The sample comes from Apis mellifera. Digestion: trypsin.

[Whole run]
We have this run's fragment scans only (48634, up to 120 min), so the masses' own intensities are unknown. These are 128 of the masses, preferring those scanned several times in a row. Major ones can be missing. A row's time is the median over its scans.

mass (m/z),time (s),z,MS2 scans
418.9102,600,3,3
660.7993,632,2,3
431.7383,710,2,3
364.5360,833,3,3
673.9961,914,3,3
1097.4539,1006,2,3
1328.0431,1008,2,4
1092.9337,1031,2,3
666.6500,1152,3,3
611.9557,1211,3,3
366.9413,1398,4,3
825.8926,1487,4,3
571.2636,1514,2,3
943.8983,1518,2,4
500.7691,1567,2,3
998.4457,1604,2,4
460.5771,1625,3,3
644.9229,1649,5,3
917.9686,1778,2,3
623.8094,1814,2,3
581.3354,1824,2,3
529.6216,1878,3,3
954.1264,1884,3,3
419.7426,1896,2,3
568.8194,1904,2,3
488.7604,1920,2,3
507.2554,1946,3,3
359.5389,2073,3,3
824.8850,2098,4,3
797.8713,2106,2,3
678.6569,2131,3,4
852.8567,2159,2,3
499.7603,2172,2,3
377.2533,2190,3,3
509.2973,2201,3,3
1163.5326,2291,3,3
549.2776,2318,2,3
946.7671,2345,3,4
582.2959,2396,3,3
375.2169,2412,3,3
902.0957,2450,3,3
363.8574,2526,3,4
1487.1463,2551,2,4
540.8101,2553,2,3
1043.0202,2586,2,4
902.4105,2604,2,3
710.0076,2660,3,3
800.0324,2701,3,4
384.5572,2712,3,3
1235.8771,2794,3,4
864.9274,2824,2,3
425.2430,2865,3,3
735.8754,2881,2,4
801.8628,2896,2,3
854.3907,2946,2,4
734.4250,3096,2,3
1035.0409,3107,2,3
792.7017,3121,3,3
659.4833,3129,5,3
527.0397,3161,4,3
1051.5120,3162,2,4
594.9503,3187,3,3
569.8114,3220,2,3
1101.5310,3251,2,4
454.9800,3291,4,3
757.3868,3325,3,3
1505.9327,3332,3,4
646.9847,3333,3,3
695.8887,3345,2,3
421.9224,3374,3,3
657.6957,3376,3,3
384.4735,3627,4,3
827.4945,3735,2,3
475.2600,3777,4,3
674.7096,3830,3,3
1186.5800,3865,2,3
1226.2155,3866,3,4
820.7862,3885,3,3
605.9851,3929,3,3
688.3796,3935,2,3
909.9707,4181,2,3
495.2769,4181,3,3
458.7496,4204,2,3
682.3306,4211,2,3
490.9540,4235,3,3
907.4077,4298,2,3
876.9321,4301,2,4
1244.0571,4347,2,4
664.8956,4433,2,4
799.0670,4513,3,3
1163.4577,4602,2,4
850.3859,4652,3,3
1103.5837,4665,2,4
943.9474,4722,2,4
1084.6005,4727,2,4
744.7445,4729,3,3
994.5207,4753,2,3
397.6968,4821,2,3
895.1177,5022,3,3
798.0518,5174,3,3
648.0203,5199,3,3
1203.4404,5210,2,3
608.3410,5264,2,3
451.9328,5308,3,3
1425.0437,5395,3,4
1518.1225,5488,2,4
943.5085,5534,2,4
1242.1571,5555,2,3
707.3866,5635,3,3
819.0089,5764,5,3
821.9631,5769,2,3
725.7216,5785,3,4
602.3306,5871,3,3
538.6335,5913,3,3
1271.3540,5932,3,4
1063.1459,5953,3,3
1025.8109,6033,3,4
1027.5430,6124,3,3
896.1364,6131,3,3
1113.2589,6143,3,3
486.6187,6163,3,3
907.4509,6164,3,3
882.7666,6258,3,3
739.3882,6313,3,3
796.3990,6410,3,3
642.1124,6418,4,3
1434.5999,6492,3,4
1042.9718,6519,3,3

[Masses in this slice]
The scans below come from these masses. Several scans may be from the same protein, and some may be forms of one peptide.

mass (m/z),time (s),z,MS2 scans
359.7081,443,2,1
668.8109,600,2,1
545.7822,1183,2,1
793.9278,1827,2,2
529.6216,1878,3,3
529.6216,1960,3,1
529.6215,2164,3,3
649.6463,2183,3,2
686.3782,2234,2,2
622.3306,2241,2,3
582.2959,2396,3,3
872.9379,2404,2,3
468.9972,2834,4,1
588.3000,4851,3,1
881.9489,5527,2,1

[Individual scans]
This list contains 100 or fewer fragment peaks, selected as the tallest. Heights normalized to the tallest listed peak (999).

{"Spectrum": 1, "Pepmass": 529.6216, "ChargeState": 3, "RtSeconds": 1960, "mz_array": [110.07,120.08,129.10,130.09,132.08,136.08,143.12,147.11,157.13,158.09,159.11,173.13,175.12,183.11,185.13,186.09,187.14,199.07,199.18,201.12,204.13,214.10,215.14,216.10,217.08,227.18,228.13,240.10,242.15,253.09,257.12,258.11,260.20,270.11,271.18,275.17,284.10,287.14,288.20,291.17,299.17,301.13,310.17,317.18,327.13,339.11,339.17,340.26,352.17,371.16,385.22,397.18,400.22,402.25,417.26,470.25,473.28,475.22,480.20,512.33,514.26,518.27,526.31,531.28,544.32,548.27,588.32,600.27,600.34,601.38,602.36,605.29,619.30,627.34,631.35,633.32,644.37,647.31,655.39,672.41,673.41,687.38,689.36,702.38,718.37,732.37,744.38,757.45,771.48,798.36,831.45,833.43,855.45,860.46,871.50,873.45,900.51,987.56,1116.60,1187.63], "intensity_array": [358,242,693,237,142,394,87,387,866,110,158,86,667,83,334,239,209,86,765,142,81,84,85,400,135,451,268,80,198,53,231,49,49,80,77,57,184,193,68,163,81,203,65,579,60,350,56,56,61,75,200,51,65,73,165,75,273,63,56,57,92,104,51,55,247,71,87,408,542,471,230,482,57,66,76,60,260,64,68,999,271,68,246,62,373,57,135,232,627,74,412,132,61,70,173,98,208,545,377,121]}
Interpreted peaks:
129.10	y1-H2O
130.09	y1-NH3
147.11	y1
157.13	a2
185.13	b2
242.15	int(VAA)
287.14	int(TNA)
299.17	int(ALN)
400.22	b4
417.26	y3
512.33	y4-H2O
601.38	y5
655.39	y6-NH3
672.41	y6
771.48	y7
798.36	b8-H2O
987.56	y9
1116.60	y10
1187.63	y11
ID: ALTNAESEVAALNRK (prob. 99%)

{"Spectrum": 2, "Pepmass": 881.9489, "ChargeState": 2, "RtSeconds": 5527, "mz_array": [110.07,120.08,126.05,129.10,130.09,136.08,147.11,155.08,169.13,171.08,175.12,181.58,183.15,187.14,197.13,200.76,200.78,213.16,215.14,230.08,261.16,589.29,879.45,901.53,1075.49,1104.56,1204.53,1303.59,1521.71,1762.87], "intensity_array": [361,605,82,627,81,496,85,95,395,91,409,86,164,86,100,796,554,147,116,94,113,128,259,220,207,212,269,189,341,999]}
Interpreted peaks:
120.08	F immonium
175.12	y1
589.29	y5
1075.49	y9
1204.53	y10
1303.59	y11
1521.71	y13
1762.87	p
ID: KLAFVEDELEVAEDR (prob. 90%)

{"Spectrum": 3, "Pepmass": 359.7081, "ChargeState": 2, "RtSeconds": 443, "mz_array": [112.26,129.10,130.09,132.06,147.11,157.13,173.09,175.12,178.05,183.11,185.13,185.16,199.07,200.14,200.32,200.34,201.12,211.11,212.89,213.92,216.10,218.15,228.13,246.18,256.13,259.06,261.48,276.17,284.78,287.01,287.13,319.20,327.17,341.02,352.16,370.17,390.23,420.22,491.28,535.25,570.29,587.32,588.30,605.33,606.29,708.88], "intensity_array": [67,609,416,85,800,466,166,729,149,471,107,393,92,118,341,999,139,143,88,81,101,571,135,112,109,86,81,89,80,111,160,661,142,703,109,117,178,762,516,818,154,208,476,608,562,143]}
Interpreted peaks:
129.10	y1-H2O
130.09	y1-NH3
147.11	y1
200.14	a2
201.12	y2-NH3
211.11	b2-NH3
218.15	y2
228.13	b2
287.13	int(NTA)
319.20	y3
390.23	y4
491.28	y5
587.32	y6-H2O
588.30	y6-NH3
605.33	y6
ID: LNTATAK (prob. 95%)

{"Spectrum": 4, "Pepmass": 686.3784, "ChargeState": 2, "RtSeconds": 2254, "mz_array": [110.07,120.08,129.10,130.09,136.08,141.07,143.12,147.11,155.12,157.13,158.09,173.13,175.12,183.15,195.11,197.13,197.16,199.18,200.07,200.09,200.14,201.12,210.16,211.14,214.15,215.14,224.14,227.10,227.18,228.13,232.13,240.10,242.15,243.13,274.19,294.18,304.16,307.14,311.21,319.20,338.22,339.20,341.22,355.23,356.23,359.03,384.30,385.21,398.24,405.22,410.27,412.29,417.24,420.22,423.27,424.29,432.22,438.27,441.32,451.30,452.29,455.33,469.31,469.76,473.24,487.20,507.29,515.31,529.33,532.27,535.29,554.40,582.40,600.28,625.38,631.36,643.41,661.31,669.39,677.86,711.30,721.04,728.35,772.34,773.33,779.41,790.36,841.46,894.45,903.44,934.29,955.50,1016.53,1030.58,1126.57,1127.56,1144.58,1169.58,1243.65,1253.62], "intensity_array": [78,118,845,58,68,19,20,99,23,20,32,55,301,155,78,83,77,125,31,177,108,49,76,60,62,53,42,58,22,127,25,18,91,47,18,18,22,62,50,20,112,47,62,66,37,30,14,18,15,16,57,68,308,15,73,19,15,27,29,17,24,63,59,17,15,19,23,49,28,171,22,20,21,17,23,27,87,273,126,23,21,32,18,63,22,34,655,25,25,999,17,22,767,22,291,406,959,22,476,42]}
Interpreted peaks:
158.09	y1-NH3
175.12	y1
199.18	int(LI-CO)
200.14	int(VQ-CO)
210.16	b2-H2O
211.14	b2-NH3
214.15	int(QL-CO)
215.14	int(IE-CO)
227.18	int(LI)
228.13	int(VQ)
242.15	int(QL)
243.13	int(IE)
304.16	y2
338.22	b3-H2O
339.20	b3-NH3
341.22	int(VQL)
355.23	int(QLI)
356.23	b3
417.24	y3
441.32	a4
451.30	b4-H2O
452.29	b4-NH3
469.31	b4
487.20	int(IEED)
532.27	y4
582.40	b5
661.31	y5
677.86	p-NH3²⁺
772.34	y6-H2O
773.33	y6-NH3
790.36	y6
903.44	y7
955.50	b8
1016.53	y8
1126.57	y9-H2O
1127.56	y9-NH3
1144.58	y9
1243.65	y10
ID: KVQLIEEDLER (prob. 99%)

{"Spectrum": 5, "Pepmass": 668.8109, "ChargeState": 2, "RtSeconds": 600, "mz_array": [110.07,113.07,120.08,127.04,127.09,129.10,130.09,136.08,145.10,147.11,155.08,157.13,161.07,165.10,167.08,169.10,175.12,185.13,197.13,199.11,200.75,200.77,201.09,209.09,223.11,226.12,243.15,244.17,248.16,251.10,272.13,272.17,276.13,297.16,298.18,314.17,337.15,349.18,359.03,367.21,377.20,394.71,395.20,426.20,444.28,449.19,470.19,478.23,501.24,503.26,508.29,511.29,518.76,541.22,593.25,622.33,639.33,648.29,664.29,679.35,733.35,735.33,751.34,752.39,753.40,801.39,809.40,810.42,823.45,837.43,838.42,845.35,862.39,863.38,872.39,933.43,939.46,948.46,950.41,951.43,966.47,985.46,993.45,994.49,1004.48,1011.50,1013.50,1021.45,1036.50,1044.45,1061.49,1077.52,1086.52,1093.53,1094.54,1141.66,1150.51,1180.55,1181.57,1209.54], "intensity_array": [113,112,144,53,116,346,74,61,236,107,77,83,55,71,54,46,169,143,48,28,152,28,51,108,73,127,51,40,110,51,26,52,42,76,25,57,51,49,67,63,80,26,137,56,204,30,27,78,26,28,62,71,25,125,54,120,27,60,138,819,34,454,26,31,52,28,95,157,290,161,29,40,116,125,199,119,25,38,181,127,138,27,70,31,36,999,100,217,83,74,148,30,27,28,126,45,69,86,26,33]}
Interpreted peaks:
157.13	a2
175.12	y1
185.13	b2
314.17	b3
349.18	y3
478.23	y4
593.25	y5
664.29	y6
735.33	y7
863.38	y8
950.41	y9
1021.45	y10
1150.51	y11
ID: LAEASQAADESSR as its M+2 isotope (prob. 90%)

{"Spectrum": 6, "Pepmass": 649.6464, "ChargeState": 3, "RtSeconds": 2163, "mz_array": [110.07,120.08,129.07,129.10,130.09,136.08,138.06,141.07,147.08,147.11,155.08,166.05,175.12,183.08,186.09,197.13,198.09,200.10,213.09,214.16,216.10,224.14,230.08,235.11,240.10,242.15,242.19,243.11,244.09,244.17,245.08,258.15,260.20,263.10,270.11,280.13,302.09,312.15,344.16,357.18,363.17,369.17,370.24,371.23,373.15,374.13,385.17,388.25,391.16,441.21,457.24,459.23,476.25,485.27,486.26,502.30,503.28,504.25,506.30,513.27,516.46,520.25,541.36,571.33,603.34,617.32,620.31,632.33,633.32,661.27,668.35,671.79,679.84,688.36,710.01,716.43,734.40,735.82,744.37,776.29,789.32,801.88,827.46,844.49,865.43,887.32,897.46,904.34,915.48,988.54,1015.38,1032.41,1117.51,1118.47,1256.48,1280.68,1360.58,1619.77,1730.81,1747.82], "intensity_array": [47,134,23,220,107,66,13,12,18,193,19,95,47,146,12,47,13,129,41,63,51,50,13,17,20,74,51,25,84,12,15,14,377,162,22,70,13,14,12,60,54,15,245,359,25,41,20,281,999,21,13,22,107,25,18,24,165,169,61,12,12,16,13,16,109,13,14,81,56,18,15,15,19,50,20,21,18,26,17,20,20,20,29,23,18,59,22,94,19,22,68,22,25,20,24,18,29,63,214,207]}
Interpreted peaks:
129.10	y1-H2O
130.09	y1-NH3
147.11	y1
183.08	b2-NH3
200.10	b2
242.19	y2-H2O
260.20	y2
344.16	int(TNQ)
357.18	int(DQL)
370.24	y3-H2O
371.23	y3-NH3
388.25	y3
485.27	y4-NH3
502.30	y4
603.34	y5
679.84	y11-NH3²⁺
688.36	y11²⁺
716.43	y6
801.88	y13-NH3²⁺
827.46	y7-NH3
844.49	y7
1619.77	y13
1730.81	y14-NH3
1747.82	y14
ID: AQQDEERMDQLTNQLK (prob. 99%)

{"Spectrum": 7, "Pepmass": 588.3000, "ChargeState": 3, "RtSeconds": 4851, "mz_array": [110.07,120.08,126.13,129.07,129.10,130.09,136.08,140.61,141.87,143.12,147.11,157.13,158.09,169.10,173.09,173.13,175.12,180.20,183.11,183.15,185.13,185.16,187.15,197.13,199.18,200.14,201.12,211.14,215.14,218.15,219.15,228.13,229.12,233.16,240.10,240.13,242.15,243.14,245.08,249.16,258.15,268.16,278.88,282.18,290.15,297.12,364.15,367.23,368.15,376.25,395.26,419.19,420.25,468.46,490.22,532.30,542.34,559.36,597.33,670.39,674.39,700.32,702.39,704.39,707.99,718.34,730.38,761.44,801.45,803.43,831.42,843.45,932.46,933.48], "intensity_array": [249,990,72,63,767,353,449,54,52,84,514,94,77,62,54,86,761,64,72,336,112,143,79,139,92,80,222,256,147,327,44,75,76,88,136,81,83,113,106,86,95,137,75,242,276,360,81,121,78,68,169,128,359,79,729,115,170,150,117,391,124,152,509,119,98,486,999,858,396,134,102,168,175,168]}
Interpreted peaks:
120.08	F immonium
158.09	y1-NH3
175.12	y1
290.15	y2
419.19	y3
490.22	y4
542.34	b5-NH3
559.36	b5
670.39	b6-H2O
700.32	y6-H2O
718.34	y6
803.43	b7
831.42	y7
932.46	b8
ID: KLAFVEDELEVAEDR (prob. 99%)

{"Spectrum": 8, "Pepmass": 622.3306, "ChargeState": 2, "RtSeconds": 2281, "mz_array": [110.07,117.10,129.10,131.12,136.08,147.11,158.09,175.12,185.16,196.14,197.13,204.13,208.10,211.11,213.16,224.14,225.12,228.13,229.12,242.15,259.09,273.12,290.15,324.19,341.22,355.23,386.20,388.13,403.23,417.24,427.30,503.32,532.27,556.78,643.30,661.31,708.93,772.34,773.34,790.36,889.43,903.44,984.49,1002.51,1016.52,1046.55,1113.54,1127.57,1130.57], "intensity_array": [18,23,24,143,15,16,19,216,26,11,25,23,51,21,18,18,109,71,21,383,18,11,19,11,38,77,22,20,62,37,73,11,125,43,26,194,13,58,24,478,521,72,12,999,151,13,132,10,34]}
Relative to scan 4, the neutral mass is about 128.10 Da lighter. Recurring here: that scan's y1, y3, y4, y5, y6, y7 and y8. Moved by the same mass: scan 4's b3 to 228.13 (b2 here), b4 to 341.22 (b3 here).
Interpreted peaks:
158.09	y1-NH3
175.12	y1
211.11	b2-NH3
228.13	b2
324.19	b3-NH3
341.22	b3
355.23	int(QLI)
417.24	y3
532.27	y4
643.30	y5-H2O
661.31	y5
772.34	y6-H2O
773.34	y6-NH3
790.36	y6
903.44	y7
1016.52	y8
ID: VQLIEEDLER (prob. 99%)

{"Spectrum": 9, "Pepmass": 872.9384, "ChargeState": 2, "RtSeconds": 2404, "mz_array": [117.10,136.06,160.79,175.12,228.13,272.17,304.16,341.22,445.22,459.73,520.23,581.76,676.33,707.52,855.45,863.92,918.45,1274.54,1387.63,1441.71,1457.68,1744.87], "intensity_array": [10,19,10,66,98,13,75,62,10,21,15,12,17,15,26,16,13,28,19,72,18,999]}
Compared with scan 8, the neutral mass is about 501.22 Da heavier. The peaks in common include that scan's b2, b3 and y1. Shifted by that mass: scan 8's y3 to 918.45 (y7 here).
Interpreted peaks:
175.12	y1
228.13	b2
304.16	y2
341.22	b3
459.73	y7²⁺
520.23	y4
581.76	y9²⁺
676.33	y5
863.92	p-H2O²⁺
918.45	y7
1274.54	y10-NH3
1387.63	y11-NH3
1441.71	b12
1744.87	p
ID: VQLIEEDLERSEER (prob. 99%)

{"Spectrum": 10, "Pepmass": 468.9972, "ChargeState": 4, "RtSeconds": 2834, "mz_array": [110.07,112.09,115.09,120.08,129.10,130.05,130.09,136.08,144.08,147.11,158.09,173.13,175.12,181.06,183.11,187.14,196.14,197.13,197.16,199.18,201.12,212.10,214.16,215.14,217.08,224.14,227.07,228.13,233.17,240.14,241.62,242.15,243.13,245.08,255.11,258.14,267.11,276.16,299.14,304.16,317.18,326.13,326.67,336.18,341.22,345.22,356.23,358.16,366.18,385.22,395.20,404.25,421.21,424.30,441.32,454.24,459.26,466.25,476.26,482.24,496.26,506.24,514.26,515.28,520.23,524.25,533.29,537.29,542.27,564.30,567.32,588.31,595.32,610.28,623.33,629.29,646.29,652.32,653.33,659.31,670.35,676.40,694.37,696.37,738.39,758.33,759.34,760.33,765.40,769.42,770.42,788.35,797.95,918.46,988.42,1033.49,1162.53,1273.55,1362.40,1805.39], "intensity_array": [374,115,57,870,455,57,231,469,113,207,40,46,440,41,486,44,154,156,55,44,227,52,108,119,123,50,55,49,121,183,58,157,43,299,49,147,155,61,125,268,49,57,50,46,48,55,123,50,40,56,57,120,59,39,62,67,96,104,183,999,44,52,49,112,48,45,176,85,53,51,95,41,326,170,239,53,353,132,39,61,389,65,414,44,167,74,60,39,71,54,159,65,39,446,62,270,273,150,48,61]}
Against scan 9, the neutral mass is about 128.10 Da heavier. The peaks in common include scan 9's y1, y2, y4 and y7. Shifted by that mass: that scan's b2 to 356.23 (b3 here).
Interpreted peaks:
112.09	R-NH3 immonium
158.09	y1-NH3
175.12	y1
304.16	y2
356.23	b3
520.23	y4
646.29	y10²⁺
659.31	y5-NH3
788.35	y6-NH3
918.46	y7
1033.49	y8
1162.53	y9
1273.55	y10-H2O
ID: KVQLIEEDLERSEER (prob. 99%)

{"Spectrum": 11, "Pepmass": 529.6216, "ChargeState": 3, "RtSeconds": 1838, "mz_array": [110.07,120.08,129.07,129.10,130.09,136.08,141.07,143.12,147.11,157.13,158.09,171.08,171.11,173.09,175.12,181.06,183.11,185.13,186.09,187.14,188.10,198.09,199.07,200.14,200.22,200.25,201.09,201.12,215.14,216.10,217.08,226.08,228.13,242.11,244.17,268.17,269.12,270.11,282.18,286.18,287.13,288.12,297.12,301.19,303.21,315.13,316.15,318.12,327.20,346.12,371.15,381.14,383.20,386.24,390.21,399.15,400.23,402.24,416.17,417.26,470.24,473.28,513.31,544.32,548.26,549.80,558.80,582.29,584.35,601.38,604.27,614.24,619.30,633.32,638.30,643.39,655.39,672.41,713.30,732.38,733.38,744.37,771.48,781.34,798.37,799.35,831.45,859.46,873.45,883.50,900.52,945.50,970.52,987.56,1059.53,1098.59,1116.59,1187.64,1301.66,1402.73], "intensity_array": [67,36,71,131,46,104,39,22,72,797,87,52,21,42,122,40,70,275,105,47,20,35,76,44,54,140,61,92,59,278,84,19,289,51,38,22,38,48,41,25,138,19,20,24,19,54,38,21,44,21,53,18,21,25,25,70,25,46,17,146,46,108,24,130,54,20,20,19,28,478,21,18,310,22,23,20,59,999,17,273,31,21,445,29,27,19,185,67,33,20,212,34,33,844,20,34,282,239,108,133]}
The same precursor as scan 1, but 2 min earlier. Recurring here: that scan's y1, y3, y5, y6, y7, y9, y10 and y11.
Interpreted peaks:
129.10	y1-H2O
130.09	y1-NH3
143.12	int(VA-CO)
147.11	y1
157.13	a2
158.09	int(NA-CO)
171.11	int(VA)
173.09	int(AE-CO)
185.13	b2
186.09	int(NA)
187.14	int(LT-CO)
188.10	int(TN-CO)
198.09	int(TN-H2O)
199.07	int(ES-H2O)
200.14	int(LN-CO)
201.09	int(AE)
215.14	int(LT)
216.10	int(TN)
217.08	int(ES)
228.13	int(LN)
268.17	b3-H2O
269.12	int(TNA-H2O)
270.11	int(AES-H2O)
286.18	b3
287.13	int(TNA)
288.12	int(AES)
297.12	int(NAE-H2O)
301.19	y5²⁺
303.21	y2
315.13	int(NAE)
316.15	int(SEV)
346.12	int(ESE)
386.24	y7²⁺
400.23	y3-NH3
416.17	int(TNAE)
417.26	y3
513.31	y4-NH3
549.80	y10-H2O²⁺
558.80	y10²⁺
582.29	b6-H2O
584.35	y5-NH3
601.38	y5
655.39	y6-NH3
672.41	y6
771.48	y7
798.37	b8-H2O
883.50	y8-NH3
900.52	y8
970.52	y9-NH3
987.56	y9
1098.59	y10-H2O
1116.59	y10
1187.64	y11
1402.73	y13
ID: ALTNAESEVAALNRK (prob. 99%)

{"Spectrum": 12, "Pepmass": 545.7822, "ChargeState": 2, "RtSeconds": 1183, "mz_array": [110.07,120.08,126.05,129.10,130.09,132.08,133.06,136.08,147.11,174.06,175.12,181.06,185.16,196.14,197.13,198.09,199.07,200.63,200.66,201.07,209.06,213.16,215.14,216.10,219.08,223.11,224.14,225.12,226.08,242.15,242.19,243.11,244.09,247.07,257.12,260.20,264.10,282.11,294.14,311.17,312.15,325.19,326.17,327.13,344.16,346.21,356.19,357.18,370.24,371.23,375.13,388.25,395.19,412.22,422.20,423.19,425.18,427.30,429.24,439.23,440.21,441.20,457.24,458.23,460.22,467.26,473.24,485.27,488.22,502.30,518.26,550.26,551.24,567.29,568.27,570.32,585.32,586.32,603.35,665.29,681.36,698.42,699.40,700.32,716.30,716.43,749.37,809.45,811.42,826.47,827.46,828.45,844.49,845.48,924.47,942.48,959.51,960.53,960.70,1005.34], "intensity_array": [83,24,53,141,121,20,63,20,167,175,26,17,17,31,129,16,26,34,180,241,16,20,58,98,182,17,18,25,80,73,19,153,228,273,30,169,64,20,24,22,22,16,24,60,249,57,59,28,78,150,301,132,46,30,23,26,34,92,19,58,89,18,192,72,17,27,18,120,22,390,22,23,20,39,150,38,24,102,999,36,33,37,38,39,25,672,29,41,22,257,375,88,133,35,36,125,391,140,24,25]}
Relative to scan 6, the neutral mass is about 856.37 Da lighter. The peaks in common include scan 6's y1, y2, y3, y4, y5, y6 and y7.
Interpreted peaks:
129.10	y1-H2O
130.09	y1-NH3
147.11	y1
197.13	int(LT-H2O)
198.09	int(TN-H2O)
215.14	int(LT)
216.10	int(TN)
219.08	a2
242.15	int(QL)
242.19	y2-H2O
243.11	int(NQ)
244.09	int(DQ)
247.07	b2
260.20	y2
344.16	int(TNQ)
356.19	int(NQL)
357.18	int(DQL)
370.24	y3-H2O
371.23	y3-NH3
375.13	b3
388.25	y3
457.24	int(QLTN)
485.27	y4-NH3
488.22	b4
502.30	y4
586.32	y5-NH3
603.35	y5
698.42	y6-H2O
699.40	y6-NH3
716.43	y6
826.47	y7-H2O
827.46	y7-NH3
844.49	y7
942.48	y8-NH3
959.51	y8
ID: MDQLTNQLK (prob. 99%)

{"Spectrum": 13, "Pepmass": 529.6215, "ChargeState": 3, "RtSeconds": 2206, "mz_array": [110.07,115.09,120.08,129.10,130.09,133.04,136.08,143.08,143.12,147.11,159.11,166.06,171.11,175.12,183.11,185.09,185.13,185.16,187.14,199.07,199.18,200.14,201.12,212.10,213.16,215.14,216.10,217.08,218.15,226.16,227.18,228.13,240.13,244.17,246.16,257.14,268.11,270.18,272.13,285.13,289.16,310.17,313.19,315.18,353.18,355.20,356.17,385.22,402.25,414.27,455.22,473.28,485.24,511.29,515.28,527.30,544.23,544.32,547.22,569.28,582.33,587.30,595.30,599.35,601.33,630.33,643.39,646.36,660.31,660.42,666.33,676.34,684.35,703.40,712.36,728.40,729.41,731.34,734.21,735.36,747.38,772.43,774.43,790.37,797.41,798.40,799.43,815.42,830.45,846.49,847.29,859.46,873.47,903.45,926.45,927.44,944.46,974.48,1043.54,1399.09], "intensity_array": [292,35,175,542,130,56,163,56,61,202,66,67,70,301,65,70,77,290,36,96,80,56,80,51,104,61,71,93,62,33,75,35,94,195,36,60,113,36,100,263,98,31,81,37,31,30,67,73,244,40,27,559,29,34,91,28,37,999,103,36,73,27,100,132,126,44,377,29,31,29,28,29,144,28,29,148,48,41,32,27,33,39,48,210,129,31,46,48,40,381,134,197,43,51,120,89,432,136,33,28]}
Interpreted peaks:
115.09	int(AA-CO)
143.08	int(AA)
143.12	int(VA-CO)
171.11	int(VA)
175.12	y1
183.11	b2-NH3
185.13	int(AL)
187.14	int(LT-CO)
199.07	int(ES-H2O)
200.14	b2
215.14	int(LT)
216.10	int(TN)
217.08	int(ES)
228.13	int(LN)
272.13	y2-NH3
289.16	y2
385.22	y3-NH3
402.25	y3
414.27	b4
473.28	y4
511.29	b5-NH3
527.30	y5-NH3
544.32	y5
582.33	b6-NH3
587.30	y11²⁺
599.35	b6
643.39	y6
728.40	b7
772.43	y7
797.41	b8-H2O
798.40	b8-NH3
815.42	b8
859.46	y8
926.45	b9-H2O
927.44	b9-NH3
944.46	b9
1043.54	b10
ID: KALTNAESEVAALNR (prob. 99%)

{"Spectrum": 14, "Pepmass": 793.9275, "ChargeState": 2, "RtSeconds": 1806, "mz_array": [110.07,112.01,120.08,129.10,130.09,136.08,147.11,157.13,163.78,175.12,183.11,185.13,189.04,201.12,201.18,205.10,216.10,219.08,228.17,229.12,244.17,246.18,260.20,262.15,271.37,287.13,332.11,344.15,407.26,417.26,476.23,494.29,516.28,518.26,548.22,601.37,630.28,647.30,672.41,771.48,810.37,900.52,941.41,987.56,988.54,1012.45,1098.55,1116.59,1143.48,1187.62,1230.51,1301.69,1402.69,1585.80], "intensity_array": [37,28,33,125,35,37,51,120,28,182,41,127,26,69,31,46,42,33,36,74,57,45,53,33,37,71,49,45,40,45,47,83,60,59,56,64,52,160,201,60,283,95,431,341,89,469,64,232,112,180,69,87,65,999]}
The same neutral mass as scan 1, in a different charge state, but 3 min earlier. The peaks in common include scan 1's y1, y3, y5, y6, y7, y9, y10 and y11.
Interpreted peaks:
129.10	y1-H2O
130.09	y1-NH3
147.11	y1
157.13	a2
185.13	b2
287.13	int(TNA)
417.26	y3
494.29	y9²⁺
601.37	y5
672.41	y6
771.48	y7
900.52	y8
987.56	y9
1116.59	y10
1187.62	y11
1301.69	y12
ID: ALTNAESEVAALNRK (prob. 99%)
Another precursor seems to contribute: LDESMAMYEQSQR [z=2] - y1 175.12, b2 229.12, y4 518.26, y5 647.30, y6 810.37, y7 941.41, y8 1012.45

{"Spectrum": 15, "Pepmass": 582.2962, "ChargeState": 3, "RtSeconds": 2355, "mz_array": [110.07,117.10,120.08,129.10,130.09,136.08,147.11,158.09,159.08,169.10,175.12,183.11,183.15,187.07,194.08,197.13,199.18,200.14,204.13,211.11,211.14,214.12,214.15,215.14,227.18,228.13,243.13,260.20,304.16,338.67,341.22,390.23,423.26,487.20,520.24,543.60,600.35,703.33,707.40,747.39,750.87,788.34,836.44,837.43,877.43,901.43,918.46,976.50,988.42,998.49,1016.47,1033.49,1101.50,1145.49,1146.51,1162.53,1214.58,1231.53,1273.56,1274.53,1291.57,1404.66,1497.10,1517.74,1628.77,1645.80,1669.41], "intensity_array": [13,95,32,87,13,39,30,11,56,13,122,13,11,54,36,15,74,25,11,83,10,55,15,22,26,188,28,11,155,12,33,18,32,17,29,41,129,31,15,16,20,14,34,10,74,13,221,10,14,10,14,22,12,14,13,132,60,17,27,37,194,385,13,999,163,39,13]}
Same neutral mass as scan 9, at another charge. Shared peaks include scan 9's b2, b3, y1, y2, y4 and y7.
Interpreted peaks:
158.09	y1-NH3
175.12	y1
199.18	int(LI-CO)
200.14	a2
211.11	b2-NH3
215.14	int(IE-CO)
227.18	int(LI)
228.13	b2
243.13	int(IE)
304.16	y2
338.67	y5²⁺
341.22	b3
487.20	int(IEED)
520.24	y4
901.43	y7-NH3
918.46	y7
1033.49	y8
1162.53	y9
1273.56	y10-H2O
1291.57	y10
1404.66	y11
1517.74	y12
1628.77	y13-NH3
1645.80	y13
ID: VQLIEEDLERSEER (prob. 99%)

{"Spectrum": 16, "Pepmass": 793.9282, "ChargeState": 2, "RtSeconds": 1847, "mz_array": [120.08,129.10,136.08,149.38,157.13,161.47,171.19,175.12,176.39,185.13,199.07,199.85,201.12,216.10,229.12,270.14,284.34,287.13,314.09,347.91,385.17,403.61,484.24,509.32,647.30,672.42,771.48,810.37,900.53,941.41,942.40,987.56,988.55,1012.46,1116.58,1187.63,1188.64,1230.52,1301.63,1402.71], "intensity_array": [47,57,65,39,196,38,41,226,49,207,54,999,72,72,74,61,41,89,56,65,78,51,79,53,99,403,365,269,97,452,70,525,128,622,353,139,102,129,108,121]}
The same neutral mass as scan 1, in a different charge state, but 2 min earlier. The peaks in common include scan 1's b2, y6, y7, y9, y10 and y11.
Interpreted peaks:
129.10	y1-H2O
157.13	a2
185.13	b2
287.13	int(TNA)
672.42	y6
771.48	y7
900.53	y8
987.56	y9
1116.58	y10
1187.63	y11
1402.71	y13
ID: ALTNAESEVAALNRK (prob. 99%)
Another precursor seems to contribute: LDESMAMYEQSQR [z=2] - y1 175.12, b2 229.12, y5 647.30, y6 810.37, y7 941.41, y10 1230.52

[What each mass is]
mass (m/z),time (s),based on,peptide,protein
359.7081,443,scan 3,LNTATAK,Tropomyosin-1 (A0A7M7GLV1)
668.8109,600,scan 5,LAEASQAADESSR as its M+2 isotope,Tropomyosin-1 (A0A7M7GLV1)
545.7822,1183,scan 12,MDQLTNQLK,Tropomyosin-1 (A0A7M7GLV1)
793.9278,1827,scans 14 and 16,ALTNAESEVAALNRK,Tropomyosin-1 (A0A7M7GLV1)
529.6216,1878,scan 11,ALTNAESEVAALNRK,Tropomyosin-1 (A0A7M7GLV1)
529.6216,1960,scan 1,ALTNAESEVAALNRK,Tropomyosin-1 (A0A7M7GLV1)
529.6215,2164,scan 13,KALTNAESEVAALNR,Tropomyosin-1 (A0A7M7GLV1)
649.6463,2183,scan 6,AQQDEERMDQLTNQLK,Tropomyosin-1 (A0A7M7GLV1)
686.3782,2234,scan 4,KVQLIEEDLER,Tropomyosin-1 (A0A7M7GLV1)
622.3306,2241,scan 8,VQLIEEDLER,Tropomyosin-1 (A0A7M7GLV1)
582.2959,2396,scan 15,VQLIEEDLERSEER,Tropomyosin-1 (A0A7M7GLV1)
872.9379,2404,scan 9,VQLIEEDLERSEER,Tropomyosin-1 (A0A7M7GLV1)
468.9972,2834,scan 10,KVQLIEEDLERSEER,Tropomyosin-1 (A0A7M7GLV1)
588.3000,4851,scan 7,KLAFVEDELEVAEDR,Tropomyosin-1 (A0A7M7GLV1)
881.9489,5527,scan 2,KLAFVEDELEVAEDR,Tropomyosin-1 (A0A7M7GLV1)

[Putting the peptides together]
- Scans 1, 2, 3, 4, 5, 6, 7, 8, 9, 10, 11, 12, 13, 14, 15 and 16: 11 peptides of Tropomyosin-1 (408414, A0A7M7GLV1). These scans cover residues 76-125, 134-149 and 168-182 of its 284 residues.